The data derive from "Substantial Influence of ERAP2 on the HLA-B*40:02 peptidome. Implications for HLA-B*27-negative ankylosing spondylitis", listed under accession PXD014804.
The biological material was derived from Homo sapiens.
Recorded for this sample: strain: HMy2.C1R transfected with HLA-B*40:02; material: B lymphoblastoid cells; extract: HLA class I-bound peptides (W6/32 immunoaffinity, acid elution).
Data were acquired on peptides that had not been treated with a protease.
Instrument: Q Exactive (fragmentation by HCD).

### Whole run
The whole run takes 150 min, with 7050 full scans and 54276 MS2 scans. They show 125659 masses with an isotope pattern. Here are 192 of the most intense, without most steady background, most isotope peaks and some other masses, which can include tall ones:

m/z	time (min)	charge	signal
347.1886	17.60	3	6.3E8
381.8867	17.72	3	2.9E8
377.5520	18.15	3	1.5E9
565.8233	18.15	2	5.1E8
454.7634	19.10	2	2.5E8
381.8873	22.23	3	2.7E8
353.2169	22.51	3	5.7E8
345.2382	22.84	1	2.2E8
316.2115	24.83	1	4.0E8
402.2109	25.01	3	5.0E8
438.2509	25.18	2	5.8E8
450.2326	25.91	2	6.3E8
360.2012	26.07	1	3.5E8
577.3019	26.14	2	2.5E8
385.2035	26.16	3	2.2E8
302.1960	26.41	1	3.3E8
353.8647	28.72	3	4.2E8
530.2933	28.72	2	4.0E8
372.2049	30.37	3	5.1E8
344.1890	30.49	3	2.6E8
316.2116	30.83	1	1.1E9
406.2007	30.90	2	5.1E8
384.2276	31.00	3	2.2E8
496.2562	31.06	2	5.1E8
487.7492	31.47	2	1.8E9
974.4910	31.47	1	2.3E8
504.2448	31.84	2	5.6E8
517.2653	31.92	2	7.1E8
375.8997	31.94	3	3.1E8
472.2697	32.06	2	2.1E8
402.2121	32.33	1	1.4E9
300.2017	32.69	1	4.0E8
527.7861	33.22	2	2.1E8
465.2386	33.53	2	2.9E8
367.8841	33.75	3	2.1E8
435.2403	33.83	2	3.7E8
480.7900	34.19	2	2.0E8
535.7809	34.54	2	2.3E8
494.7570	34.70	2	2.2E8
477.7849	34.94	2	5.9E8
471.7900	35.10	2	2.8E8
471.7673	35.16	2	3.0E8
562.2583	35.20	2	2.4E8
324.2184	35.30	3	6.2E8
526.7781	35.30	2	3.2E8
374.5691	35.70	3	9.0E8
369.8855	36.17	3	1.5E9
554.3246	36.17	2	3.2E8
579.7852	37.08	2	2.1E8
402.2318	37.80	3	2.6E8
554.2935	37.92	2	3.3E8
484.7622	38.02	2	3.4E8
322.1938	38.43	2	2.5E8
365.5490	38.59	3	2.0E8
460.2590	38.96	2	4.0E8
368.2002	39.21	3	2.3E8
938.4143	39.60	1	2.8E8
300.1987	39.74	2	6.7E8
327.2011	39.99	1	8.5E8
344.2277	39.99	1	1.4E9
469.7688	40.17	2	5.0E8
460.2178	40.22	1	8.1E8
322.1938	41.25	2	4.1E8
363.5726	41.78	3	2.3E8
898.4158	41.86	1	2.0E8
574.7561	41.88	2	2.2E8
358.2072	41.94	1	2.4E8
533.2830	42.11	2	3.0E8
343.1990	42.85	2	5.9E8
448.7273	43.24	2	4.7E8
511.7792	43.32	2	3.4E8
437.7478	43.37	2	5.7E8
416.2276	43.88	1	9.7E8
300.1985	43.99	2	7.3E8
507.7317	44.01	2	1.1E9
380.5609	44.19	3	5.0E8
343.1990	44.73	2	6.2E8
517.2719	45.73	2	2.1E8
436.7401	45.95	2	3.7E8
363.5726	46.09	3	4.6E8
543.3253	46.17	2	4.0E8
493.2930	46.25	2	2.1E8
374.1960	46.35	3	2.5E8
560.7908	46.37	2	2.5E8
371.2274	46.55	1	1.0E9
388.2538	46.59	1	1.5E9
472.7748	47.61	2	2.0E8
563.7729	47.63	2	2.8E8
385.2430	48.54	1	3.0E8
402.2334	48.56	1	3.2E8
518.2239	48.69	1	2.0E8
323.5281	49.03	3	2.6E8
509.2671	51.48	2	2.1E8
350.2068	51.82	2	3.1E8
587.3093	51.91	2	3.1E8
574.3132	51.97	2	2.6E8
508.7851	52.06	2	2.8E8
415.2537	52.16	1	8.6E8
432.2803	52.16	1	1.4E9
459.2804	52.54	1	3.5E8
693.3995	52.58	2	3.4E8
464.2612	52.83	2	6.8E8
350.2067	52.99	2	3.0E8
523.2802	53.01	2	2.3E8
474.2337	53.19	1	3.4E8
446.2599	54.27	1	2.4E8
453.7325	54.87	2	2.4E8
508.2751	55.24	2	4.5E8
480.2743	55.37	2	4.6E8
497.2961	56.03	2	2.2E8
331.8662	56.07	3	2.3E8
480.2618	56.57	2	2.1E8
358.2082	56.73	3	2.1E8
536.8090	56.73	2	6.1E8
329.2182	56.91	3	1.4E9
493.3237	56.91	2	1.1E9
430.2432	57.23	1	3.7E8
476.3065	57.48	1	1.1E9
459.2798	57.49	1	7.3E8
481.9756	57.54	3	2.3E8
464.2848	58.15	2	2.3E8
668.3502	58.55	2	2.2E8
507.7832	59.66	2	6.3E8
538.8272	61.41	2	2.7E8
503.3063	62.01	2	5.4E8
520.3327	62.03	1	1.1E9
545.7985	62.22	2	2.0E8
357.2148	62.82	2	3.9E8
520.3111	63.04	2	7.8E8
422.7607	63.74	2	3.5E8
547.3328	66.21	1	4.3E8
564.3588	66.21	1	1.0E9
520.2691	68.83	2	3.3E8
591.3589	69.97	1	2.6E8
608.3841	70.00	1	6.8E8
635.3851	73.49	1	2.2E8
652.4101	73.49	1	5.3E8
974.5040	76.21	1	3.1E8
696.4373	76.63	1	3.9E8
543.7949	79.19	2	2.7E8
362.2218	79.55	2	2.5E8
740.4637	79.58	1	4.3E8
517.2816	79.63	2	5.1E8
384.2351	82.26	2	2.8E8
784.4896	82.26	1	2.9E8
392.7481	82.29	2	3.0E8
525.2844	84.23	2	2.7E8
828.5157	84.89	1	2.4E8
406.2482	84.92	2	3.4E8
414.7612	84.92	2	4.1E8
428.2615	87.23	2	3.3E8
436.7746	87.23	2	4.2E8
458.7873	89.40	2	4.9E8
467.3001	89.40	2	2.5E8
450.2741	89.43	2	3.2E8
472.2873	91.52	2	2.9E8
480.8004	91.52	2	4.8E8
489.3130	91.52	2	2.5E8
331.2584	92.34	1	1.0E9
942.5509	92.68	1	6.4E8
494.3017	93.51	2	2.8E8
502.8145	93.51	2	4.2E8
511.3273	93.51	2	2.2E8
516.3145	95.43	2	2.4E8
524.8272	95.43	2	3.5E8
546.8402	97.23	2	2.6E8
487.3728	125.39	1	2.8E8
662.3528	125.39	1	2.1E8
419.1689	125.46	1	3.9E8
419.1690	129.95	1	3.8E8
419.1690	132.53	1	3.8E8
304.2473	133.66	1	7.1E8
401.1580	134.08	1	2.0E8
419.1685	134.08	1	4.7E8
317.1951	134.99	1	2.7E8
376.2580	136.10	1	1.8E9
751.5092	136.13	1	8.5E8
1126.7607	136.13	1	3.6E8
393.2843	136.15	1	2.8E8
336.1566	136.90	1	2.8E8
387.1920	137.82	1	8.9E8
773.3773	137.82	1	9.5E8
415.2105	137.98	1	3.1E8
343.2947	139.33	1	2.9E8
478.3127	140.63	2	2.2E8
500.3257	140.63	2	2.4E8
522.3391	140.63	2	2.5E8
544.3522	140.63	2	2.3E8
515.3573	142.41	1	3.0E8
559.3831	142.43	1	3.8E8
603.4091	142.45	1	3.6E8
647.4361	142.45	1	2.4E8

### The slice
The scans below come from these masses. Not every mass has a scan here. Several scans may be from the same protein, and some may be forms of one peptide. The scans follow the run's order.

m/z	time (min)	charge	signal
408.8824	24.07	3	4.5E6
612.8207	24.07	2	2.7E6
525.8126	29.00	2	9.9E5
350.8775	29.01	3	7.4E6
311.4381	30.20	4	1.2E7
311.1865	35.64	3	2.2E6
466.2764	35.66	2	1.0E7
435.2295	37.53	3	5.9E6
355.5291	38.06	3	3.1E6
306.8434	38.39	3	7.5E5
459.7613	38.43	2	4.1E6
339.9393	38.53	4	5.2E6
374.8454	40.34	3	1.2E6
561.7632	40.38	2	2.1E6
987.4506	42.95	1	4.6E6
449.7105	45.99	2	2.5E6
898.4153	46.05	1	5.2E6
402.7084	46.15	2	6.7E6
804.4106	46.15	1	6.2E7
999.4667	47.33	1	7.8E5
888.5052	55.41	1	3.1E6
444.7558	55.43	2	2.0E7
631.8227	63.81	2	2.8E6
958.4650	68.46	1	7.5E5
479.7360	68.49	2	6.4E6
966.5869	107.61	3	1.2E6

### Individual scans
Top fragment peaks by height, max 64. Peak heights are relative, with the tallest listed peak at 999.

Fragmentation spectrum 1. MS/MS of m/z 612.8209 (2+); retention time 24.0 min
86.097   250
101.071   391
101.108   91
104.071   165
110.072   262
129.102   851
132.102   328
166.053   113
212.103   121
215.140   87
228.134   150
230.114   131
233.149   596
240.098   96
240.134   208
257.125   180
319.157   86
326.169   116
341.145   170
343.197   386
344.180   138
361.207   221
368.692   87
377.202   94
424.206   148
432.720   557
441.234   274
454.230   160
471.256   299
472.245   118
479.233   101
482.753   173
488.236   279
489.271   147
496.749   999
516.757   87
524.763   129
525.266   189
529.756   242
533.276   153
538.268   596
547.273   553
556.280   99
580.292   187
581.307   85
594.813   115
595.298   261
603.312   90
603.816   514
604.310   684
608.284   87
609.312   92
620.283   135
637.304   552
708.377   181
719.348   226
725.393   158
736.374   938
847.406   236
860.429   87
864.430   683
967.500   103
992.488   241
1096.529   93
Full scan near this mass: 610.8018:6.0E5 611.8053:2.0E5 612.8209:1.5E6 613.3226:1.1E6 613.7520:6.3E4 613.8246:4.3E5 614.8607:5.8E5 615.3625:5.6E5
Peptide call: KENQHVQQTL [secure]
Fragment matches: {"86.097": "immonium L/I", "101.071": "immonium Q", "101.108": "a_1", "110.072": "immonium H", "132.102": "y_1", "212.103": "internal-QT-18", "215.140": "y_2-18", "228.134": "internal-VQ", "230.114": "internal-QT", "233.149": "y_2", "240.134": "b_2-18", "257.125": "internal-QQ", "319.157": "b_5^2", "343.197": "y_3-18", "344.180": "y_3-17", "361.207": "y_3", "368.692": "b_6^2", "424.206": "b_7-17^2", "432.720": "b_7^2", "471.256": "y_4-18", "472.245": "y_4-17", "479.233": "internal-NQHV", "488.236": "b_8-17^2", "489.271": "y_4", "496.749": "b_8^2", "538.268": "b_9-18^2", "547.273": "b_9^2", "603.816": "precursor-18^2", "604.310": "precursor-17^2", "609.312": "a_5", "620.283": "b_5-17", "637.304": "b_5", "708.377": "y_6-17", "719.348": "b_6-17", "725.393": "y_6", "736.374": "b_6", "847.406": "b_7-17", "864.430": "b_7", "967.500": "y_8", "992.488": "b_8", "1096.529": "y_9"}

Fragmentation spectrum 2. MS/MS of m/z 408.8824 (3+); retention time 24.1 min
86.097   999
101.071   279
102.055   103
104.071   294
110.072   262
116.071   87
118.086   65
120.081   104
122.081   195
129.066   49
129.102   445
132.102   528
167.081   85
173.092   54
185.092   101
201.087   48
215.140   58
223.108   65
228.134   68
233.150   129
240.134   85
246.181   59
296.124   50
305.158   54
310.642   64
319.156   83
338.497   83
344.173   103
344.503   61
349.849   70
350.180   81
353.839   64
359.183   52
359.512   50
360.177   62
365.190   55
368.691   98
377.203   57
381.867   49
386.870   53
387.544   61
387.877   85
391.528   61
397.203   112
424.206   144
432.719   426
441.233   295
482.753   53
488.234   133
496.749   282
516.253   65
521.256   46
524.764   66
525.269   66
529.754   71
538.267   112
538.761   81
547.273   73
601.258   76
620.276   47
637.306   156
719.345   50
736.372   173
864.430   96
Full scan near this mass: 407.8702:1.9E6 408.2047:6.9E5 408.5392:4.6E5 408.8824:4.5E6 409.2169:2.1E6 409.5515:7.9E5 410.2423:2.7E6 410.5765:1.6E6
Same neutral mass as scan 1, at another charge and at about the same time. Shared peaks include scan 1's b_6, b_6^2, b_7, b_7^2, b_8^2, b_9^2, y_1 and y_2.
Peptide call: KENQHVQQTL [secure]
Fragment matches: {"86.097": "immonium L/I", "101.071": "immonium Q", "102.055": "immonium E", "110.072": "immonium H", "132.102": "y_1", "215.140": "y_2-18", "228.134": "internal-VQ", "233.150": "y_2", "240.134": "b_2-18", "310.642": "b_5-17^2", "319.156": "b_5^2", "360.177": "b_6-17^2", "368.691": "b_6^2", "424.206": "b_7-17^2", "432.719": "b_7^2", "488.234": "b_8-17^2", "496.749": "b_8^2", "538.267": "b_9-18^2", "538.761": "b_9-17^2", "547.273": "b_9^2", "620.276": "b_5-17", "637.306": "b_5", "719.345": "b_6-17", "736.372": "b_6", "864.430": "b_7"}

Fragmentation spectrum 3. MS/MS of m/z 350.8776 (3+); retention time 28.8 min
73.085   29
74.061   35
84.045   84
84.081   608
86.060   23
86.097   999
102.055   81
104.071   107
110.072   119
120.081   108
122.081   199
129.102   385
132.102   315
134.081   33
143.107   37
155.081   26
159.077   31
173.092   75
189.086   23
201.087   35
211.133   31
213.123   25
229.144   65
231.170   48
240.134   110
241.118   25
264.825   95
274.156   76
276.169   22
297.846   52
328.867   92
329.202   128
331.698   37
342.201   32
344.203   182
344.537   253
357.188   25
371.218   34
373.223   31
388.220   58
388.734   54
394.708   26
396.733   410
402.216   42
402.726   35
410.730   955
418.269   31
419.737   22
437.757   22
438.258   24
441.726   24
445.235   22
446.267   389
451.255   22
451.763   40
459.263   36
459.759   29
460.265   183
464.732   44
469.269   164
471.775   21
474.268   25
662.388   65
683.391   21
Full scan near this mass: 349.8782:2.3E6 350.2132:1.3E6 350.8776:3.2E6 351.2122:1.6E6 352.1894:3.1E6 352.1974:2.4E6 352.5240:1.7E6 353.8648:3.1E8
Peptide call: AERIRGHVL [secure]
Fragment matches: {"84.045": "immonium E-18", "86.097": "immonium L/I", "102.055": "immonium E", "110.072": "immonium H", "132.102": "y_1", "173.092": "a_2", "201.087": "b_2", "231.170": "y_2", "342.201": "b_6^2", "357.188": "b_3", "402.216": "b_7-17^2", "410.730": "b_7^2", "451.255": "b_8-18^2", "460.265": "b_8^2", "683.391": "b_6"}

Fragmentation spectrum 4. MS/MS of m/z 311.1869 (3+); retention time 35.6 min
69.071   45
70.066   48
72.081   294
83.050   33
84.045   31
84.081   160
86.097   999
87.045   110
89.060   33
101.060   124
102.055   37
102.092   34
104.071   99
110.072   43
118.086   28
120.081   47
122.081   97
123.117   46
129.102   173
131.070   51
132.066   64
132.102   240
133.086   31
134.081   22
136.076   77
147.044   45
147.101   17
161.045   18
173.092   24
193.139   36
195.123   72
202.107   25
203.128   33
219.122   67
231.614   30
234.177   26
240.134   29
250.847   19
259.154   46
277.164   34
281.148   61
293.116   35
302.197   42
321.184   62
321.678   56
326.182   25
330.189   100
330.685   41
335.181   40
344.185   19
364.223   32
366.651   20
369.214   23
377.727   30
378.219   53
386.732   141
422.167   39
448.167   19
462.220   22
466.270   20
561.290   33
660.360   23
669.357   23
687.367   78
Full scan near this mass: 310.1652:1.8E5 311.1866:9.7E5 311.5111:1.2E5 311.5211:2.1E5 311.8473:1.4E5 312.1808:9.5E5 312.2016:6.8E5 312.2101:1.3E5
Peptide call: KEKDSVIL [probable]
Fragment matches: {"72.081": "immonium V", "84.045": "immonium E-18", "84.081": "immonium K-17", "86.097": "immonium L/I", "102.055": "immonium E", "132.102": "y_1", "240.134": "b_2-18", "335.181": "b_6-18^2", "344.185": "b_6^2", "369.214": "b_3-17", "669.357": "b_6-18", "687.367": "b_6"}

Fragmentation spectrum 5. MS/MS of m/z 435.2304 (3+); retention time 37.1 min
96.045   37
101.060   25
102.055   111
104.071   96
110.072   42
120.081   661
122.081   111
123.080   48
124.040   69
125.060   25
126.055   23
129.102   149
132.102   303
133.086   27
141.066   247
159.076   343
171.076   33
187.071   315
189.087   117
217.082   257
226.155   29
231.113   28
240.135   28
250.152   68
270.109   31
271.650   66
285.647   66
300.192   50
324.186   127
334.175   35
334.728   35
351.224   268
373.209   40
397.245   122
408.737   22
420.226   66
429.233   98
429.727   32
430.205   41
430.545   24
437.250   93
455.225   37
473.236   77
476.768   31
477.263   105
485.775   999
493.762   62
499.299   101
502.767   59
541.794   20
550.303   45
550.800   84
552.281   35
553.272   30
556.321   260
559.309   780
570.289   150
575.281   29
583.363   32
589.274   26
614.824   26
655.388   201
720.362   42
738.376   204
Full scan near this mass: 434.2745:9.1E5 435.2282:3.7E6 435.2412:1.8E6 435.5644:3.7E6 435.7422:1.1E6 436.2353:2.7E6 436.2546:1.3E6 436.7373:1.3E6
Peptide call: GEFPGDERRKL [secure]
Fragment matches: {"102.055": "immonium E", "120.081": "immonium F", "132.102": "y_1", "159.076": "a_2", "187.071": "b_2", "270.109": "internal-PGD", "324.186": "y_8^3", "351.224": "y_5^2", "373.209": "y_9^3", "408.737": "y_6^2", "437.250": "y_7^2", "476.768": "y_8-18^2", "477.263": "y_8-17^2", "485.775": "y_8^2", "550.303": "y_9-18^2", "550.800": "y_9-17^2", "559.309": "y_9^2", "614.824": "y_10-18^2"}

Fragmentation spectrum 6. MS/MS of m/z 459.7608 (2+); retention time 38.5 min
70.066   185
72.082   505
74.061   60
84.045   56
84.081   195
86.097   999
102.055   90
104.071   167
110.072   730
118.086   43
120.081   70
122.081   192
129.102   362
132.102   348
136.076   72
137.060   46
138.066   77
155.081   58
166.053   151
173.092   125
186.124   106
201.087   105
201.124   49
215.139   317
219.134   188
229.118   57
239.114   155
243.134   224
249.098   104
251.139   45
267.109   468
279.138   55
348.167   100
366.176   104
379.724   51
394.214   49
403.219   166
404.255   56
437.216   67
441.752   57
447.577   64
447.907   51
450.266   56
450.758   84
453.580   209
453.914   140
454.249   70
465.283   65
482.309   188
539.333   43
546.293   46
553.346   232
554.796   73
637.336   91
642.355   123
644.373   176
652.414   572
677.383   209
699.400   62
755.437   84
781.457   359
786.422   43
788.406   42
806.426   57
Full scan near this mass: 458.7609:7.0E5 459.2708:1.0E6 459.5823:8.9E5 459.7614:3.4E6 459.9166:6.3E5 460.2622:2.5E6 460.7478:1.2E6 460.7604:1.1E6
Peptide call: HEVAPPRL [secure]
Fragment matches: {"70.066": "immonium P", "72.082": "immonium V", "84.045": "immonium E-18", "86.097": "immonium L/I", "102.055": "immonium E", "110.072": "immonium H", "132.102": "y_1", "201.124": "internal-EV-28", "229.118": "internal-EV", "239.114": "a_2", "249.098": "b_2-18", "267.109": "b_2", "348.167": "b_3-18", "366.176": "b_3", "394.214": "b_7^2", "437.216": "b_4", "450.758": "precursor-18^2", "465.283": "y_4-17", "482.309": "y_4", "553.346": "y_5", "652.414": "y_6", "781.457": "y_7"}

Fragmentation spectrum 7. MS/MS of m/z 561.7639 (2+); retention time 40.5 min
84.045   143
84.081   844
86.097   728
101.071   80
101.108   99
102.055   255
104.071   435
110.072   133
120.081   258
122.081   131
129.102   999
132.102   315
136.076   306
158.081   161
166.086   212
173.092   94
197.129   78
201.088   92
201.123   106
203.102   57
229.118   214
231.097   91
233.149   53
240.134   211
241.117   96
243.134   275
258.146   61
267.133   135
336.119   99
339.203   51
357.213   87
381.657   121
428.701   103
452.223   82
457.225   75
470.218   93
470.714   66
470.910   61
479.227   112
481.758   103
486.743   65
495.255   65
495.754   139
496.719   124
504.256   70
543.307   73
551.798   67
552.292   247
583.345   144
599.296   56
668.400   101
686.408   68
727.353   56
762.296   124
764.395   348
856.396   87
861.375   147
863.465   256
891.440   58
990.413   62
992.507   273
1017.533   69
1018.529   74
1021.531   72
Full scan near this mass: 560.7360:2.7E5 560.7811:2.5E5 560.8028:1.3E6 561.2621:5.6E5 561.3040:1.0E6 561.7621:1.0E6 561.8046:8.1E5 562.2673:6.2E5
Peptide call: KEGHFQETF [secure]
Fragment matches: {"84.045": "immonium E-18", "84.081": "immonium K-17", "101.071": "immonium Q", "101.108": "a_1", "102.055": "immonium E", "110.072": "immonium H", "120.081": "immonium F", "166.086": "y_1", "240.134": "b_2-18", "241.117": "b_2-17", "258.146": "b_2", "267.133": "y_2", "428.701": "b_7^2", "452.223": "b_4", "470.218": "b_8-18^2", "470.714": "b_8-17^2", "479.227": "b_8^2", "599.296": "b_5", "727.353": "b_6", "856.396": "b_7"}

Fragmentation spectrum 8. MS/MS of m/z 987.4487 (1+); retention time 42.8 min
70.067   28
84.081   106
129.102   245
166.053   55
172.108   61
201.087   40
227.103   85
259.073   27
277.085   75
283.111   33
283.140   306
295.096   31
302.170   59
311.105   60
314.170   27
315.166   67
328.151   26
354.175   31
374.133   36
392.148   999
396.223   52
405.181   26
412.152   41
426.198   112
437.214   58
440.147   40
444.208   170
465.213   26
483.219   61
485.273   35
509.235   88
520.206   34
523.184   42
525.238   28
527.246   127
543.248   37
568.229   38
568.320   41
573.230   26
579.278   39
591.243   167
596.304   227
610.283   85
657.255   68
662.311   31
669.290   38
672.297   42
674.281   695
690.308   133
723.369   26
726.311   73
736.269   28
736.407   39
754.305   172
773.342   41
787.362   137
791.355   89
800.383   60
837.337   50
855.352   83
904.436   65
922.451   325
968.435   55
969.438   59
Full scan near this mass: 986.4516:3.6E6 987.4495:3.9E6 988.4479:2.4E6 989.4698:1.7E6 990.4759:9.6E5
Peptide call: AELPGQPEM[+15.9949] [secure]
Fragment matches: {"70.067": "immonium P", "166.053": "y_1", "201.087": "b_2", "277.085": "y_2-18", "283.140": "internal-PGQ", "295.096": "y_2", "314.170": "b_3", "328.151": "y_3-64", "392.148": "y_3", "396.223": "internal-LPGQ", "509.235": "internal-PGQPE", "520.206": "y_4", "579.278": "b_6-17", "596.304": "b_6", "610.283": "y_6-64", "657.255": "y_6-17", "674.281": "y_6", "723.369": "y_7-64", "787.362": "y_7", "969.438": "precursor-18"}
Probably mixed in: GEKEM[+15.9949]YTL, 1+, precursor 986.45. Ions: b_3 315.166, b_4 444.208, y_4 543.248, b_5 591.243, b_6 754.305, y_6 800.383, b_7 855.352

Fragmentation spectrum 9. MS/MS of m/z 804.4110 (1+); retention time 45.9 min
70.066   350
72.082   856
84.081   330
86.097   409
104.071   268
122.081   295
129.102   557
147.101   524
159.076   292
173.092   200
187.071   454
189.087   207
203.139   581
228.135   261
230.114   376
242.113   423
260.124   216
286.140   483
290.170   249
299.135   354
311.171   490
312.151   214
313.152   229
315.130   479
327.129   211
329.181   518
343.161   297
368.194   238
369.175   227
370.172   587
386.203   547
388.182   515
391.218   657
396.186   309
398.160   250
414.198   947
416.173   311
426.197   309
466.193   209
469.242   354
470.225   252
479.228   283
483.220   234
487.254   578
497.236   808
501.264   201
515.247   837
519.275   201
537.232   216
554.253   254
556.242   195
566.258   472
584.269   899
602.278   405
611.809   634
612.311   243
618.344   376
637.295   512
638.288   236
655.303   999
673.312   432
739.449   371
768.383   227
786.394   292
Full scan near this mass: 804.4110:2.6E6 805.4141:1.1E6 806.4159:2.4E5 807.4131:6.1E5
Peptide call: GEVGATSAL [secure]
Fragment matches: {"72.082": "immonium V", "86.097": "immonium L/I", "159.076": "a_2", "173.092": "internal-AT", "187.071": "b_2", "189.087": "internal-TS", "203.139": "y_2", "228.135": "internal-VGA", "230.114": "internal-GAT", "242.113": "internal-ATS-18", "260.124": "internal-ATS", "286.140": "b_3", "290.170": "y_3", "329.181": "internal-VGAT", "343.161": "b_4", "386.203": "a_5", "391.218": "y_4", "396.186": "b_5-18", "414.198": "b_5", "487.254": "a_6", "497.236": "b_6-18", "501.264": "y_6-18", "515.247": "b_6", "519.275": "y_6", "584.269": "b_7-18", "602.278": "b_7", "618.344": "y_7", "655.303": "b_8-18", "673.312": "b_8", "786.394": "precursor-18"}

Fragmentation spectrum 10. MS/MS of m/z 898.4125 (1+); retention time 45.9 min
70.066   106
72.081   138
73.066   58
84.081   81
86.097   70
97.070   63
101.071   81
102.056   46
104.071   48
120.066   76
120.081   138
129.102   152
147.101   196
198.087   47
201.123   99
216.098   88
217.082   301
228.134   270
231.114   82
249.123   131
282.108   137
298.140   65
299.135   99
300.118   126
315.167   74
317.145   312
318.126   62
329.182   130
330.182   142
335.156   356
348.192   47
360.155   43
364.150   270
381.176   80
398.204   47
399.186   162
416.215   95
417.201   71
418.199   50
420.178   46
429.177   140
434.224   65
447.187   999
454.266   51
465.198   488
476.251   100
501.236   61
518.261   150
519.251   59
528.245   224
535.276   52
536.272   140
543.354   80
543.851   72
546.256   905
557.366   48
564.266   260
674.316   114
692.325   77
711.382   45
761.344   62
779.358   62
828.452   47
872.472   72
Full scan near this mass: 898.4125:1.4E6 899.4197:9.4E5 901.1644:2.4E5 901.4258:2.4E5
Peptide call: SEFTVQST [secure]
Fragment matches: {"72.081": "immonium V", "101.071": "immonium Q", "102.056": "immonium E", "120.066": "y_1", "120.081": "immonium F", "198.087": "internal-QS-18", "201.123": "internal-TV", "216.098": "internal-QS", "217.082": "b_2", "228.134": "internal-VQ", "231.114": "internal-FT-18", "249.123": "internal-FT", "315.167": "internal-VQS", "317.145": "y_3-18", "329.182": "internal-TVQ", "330.182": "internal-FTV-18", "335.156": "y_3", "348.192": "internal-FTV", "364.150": "b_3", "416.215": "y_4-18", "417.201": "y_4-17", "434.224": "y_4", "447.187": "b_4-18", "465.198": "b_4", "476.251": "internal-FTVQ", "535.276": "y_5", "536.272": "a_5", "546.256": "b_5-18", "564.266": "b_5", "674.316": "b_6-18", "692.325": "b_6", "761.344": "b_7-18", "779.358": "b_7"}

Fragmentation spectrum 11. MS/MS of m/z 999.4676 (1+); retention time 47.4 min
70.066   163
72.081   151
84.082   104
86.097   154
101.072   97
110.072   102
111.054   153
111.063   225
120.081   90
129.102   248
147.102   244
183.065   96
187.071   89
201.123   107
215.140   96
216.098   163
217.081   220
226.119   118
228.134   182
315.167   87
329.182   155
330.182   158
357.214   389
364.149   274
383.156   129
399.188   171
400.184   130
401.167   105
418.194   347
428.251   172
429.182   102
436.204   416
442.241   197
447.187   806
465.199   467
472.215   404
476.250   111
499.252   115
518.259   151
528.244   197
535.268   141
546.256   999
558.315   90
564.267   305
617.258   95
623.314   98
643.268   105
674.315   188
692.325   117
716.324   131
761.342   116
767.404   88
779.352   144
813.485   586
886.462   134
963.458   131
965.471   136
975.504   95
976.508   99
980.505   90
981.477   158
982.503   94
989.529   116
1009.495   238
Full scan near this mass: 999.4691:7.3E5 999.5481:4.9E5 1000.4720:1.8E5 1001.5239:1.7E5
Relative to scan 10, the neutral mass is about 101.06 Da heavier. Recurring here: scan 10's b_2, b_3, b_4, b_5, b_6 and b_7. Shifted by that mass: scan 10's y_3 to 436.204 (y_4 here), y_4 to 535.268 (y_5 here).
Peptide call: SEFTVQSTT [secure]
Fragment matches: {"72.081": "immonium V", "101.072": "immonium Q", "120.081": "immonium F", "217.081": "b_2", "315.167": "internal-VQS", "329.182": "internal-TVQ", "364.149": "b_3", "418.194": "y_4-18", "436.204": "y_4", "447.187": "b_4-18", "465.199": "b_4", "476.250": "internal-FTVQ", "535.268": "y_5", "546.256": "b_5-18", "564.267": "b_5", "674.315": "b_6-18", "692.325": "b_6", "761.342": "b_7-18", "779.352": "b_7"}

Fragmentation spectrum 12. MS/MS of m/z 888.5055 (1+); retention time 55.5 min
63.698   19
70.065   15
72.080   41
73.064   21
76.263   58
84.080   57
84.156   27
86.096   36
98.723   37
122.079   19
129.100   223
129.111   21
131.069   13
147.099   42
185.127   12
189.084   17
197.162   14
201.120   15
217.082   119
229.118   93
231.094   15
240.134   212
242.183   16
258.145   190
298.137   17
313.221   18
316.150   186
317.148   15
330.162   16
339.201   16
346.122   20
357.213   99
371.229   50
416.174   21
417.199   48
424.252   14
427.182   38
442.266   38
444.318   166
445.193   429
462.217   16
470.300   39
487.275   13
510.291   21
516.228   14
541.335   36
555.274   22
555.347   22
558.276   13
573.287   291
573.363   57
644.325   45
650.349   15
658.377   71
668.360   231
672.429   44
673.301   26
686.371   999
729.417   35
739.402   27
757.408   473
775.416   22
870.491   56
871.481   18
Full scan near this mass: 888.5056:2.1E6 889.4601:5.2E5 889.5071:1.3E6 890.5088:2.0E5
Peptide call: SEVEKIAL [secure]
Fragment matches: {"72.080": "immonium V", "84.080": "immonium K-17", "86.096": "immonium L/I", "185.127": "y_2-18", "189.084": "a_2", "217.082": "b_2", "229.118": "internal-EV", "240.134": "internal-EK-18", "258.145": "internal-EK", "313.221": "internal-KIA", "316.150": "b_3", "339.201": "internal-VEK-18", "357.213": "internal-VEK", "371.229": "internal-EKI", "417.199": "a_4", "427.182": "b_4-18", "442.266": "internal-EKIA", "444.318": "y_4", "445.193": "b_4", "470.300": "internal-VEKI", "555.274": "b_5-18", "555.347": "y_5-18", "573.287": "b_5", "573.363": "y_5", "658.377": "a_6", "668.360": "b_6-18", "672.429": "y_6", "686.371": "b_6", "729.417": "a_7", "739.402": "b_7-18", "757.408": "b_7", "870.491": "precursor-18", "871.481": "precursor-17"}

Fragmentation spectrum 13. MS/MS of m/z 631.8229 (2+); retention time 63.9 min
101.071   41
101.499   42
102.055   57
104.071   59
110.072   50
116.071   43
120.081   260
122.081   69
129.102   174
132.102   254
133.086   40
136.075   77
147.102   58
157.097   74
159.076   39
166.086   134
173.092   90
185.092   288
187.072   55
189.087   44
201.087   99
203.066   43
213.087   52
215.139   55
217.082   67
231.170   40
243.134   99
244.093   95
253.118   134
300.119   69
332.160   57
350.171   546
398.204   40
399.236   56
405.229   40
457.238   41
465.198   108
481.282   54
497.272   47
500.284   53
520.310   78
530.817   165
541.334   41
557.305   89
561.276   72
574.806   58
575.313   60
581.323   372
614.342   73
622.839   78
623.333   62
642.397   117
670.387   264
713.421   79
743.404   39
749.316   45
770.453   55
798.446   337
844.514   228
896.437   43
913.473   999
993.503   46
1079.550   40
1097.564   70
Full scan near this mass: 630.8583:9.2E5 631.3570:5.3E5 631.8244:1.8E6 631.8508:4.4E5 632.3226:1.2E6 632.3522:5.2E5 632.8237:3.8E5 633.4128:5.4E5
Peptide call: REITGIQDPSF [secure]
Fragment matches: {"101.071": "immonium Q", "102.055": "immonium E", "120.081": "immonium F", "157.097": "internal-PS-28", "159.076": "internal-TG", "166.086": "y_1", "185.092": "internal-PS", "213.087": "internal-DP", "215.139": "internal-IT", "243.134": "internal-EI", "244.093": "internal-QD", "253.118": "y_2", "300.119": "internal-DPS", "332.160": "y_3-18", "350.171": "y_3", "399.236": "b_3", "457.238": "b_8^2", "465.198": "y_4", "500.284": "b_4", "557.305": "b_5", "642.397": "a_6", "670.387": "b_6", "770.453": "a_7", "798.446": "b_7", "913.473": "b_8", "993.503": "b_9-17", "1079.550": "b_10-18", "1097.564": "b_10"}

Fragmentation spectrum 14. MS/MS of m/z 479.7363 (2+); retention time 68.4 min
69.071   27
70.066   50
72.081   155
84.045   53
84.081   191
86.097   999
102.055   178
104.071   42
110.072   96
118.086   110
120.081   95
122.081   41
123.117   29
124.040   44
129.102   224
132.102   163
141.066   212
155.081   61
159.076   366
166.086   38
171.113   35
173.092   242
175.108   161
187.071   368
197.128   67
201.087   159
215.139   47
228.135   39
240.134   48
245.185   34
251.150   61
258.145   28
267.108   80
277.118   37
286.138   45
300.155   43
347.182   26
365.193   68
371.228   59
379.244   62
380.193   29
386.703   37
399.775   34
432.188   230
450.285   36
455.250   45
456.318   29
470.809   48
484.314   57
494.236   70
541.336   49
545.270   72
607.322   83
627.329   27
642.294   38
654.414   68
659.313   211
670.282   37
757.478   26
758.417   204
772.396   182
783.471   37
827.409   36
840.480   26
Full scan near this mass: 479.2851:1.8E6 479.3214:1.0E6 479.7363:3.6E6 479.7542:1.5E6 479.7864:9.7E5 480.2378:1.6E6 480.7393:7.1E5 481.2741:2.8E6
Peptide call: GEINLHEF [secure]
Fragment matches: {"84.045": "immonium E-18", "86.097": "immonium L/I", "102.055": "immonium E", "110.072": "immonium H", "120.081": "immonium F", "159.076": "a_2", "166.086": "y_1", "187.071": "b_2", "228.135": "internal-IN", "251.150": "internal-LH", "267.108": "internal-HE", "277.118": "y_2-18", "300.155": "b_3", "365.193": "internal-NLH", "380.193": "internal-LHE", "386.703": "y_6^2", "432.188": "y_3", "494.236": "internal-NLHE", "545.270": "y_4", "659.313": "y_5", "772.396": "y_6"}

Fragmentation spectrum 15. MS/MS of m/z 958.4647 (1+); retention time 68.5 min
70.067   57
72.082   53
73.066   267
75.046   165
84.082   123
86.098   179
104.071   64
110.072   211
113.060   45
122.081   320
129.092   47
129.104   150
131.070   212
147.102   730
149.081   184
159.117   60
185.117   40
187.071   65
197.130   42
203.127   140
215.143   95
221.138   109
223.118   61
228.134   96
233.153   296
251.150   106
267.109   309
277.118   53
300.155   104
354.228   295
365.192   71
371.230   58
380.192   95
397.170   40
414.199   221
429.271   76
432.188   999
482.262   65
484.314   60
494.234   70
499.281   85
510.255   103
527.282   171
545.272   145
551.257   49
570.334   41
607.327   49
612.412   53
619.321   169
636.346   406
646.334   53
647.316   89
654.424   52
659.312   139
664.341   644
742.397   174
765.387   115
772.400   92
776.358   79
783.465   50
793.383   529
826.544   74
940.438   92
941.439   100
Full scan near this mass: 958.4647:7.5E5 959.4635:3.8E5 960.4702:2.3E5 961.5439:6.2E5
The same neutral mass as scan 14, at another charge and at about the same time. The peaks in common include that scan's b_2, b_3, y_3, y_4, y_5 and y_6.
Peptide call: GEINLHEF [secure]
Fragment matches: {"86.098": "immonium L/I", "110.072": "immonium H", "187.071": "b_2", "228.134": "internal-IN", "251.150": "internal-LH", "267.109": "internal-HE", "277.118": "y_2-18", "300.155": "b_3", "365.192": "internal-NLH", "380.192": "internal-LHE", "397.170": "b_4-17", "414.199": "b_4", "432.188": "y_3", "494.234": "internal-NLHE", "510.255": "b_5-17", "527.282": "b_5", "545.272": "y_4", "636.346": "a_6", "646.334": "b_6-18", "647.316": "b_6-17", "659.312": "y_5", "664.341": "b_6", "765.387": "a_7", "772.400": "y_6", "776.358": "b_7-17", "793.383": "b_7", "941.439": "precursor-17"}

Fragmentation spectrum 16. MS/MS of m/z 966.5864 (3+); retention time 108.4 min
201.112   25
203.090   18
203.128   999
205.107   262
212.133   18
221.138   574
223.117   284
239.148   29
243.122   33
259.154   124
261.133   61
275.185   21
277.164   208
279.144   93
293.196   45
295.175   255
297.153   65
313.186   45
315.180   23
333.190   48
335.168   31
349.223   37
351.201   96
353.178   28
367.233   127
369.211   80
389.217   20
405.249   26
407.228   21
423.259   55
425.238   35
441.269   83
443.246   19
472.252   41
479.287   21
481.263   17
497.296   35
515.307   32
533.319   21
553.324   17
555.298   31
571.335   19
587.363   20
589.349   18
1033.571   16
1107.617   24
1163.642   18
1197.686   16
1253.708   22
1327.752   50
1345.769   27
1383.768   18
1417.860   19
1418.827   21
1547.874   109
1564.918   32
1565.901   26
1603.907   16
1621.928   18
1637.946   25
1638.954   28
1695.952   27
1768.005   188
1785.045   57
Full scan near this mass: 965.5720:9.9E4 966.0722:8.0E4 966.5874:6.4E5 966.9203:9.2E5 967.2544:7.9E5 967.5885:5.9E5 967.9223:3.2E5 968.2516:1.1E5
Peptide call: unassigned

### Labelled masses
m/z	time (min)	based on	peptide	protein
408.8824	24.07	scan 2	KENQHVQQTL	FBXO5
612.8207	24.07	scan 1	KENQHVQQTL	FBXO5
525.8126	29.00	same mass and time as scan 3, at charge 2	AERIRGHVL	PUM1
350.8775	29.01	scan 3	AERIRGHVL	PUM1
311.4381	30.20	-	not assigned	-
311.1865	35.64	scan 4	KEKDSVIL	BRCA2
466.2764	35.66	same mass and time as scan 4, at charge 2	KEKDSVIL	BRCA2
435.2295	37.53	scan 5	GEFPGDERRKL	XRCC1
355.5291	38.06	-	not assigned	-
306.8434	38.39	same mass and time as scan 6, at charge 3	HEVAPPRL	TYK2
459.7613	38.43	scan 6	HEVAPPRL	TYK2
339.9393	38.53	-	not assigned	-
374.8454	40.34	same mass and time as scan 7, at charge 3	KEGHFQETF	BRCA2
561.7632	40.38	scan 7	KEGHFQETF	BRCA2
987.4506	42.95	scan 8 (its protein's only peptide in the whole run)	AELPGQPEM[+15.9949]	RREB1 (rests on one peptide)
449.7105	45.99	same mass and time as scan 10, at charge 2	SEFTVQST	HNRNPF
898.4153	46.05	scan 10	SEFTVQST	HNRNPF
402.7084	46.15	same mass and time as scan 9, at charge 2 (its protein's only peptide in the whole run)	GEVGATSAL	RPL12 (rests on one peptide)
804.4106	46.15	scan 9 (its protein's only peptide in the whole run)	GEVGATSAL	RPL12 (rests on one peptide)
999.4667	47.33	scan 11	SEFTVQSTT	HNRNPF
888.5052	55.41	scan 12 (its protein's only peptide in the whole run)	SEVEKIAL	OGFR (rests on one peptide)
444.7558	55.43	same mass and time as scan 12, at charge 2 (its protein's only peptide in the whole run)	SEVEKIAL	OGFR (rests on one peptide)
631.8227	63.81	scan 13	REITGIQDPSF	USP28
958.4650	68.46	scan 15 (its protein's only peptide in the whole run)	GEINLHEF	ERMARD (rests on one peptide)
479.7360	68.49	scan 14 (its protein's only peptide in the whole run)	GEINLHEF	ERMARD (rests on one peptide)
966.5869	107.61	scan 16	not assigned	-

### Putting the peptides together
- Scans 4 and 7: 2 peptides of Breast cancer type 2 susceptibility protein (BRCA2, P51587). These scans cover residues 2980-2987 and 3151-3159 of its 3418 residues.
- Scans 10 and 11: 2 peptides of Heterogeneous nuclear ribonucleoprotein F (HNRNPF, P52597). These scans cover residues 279-287 of its 415 residues.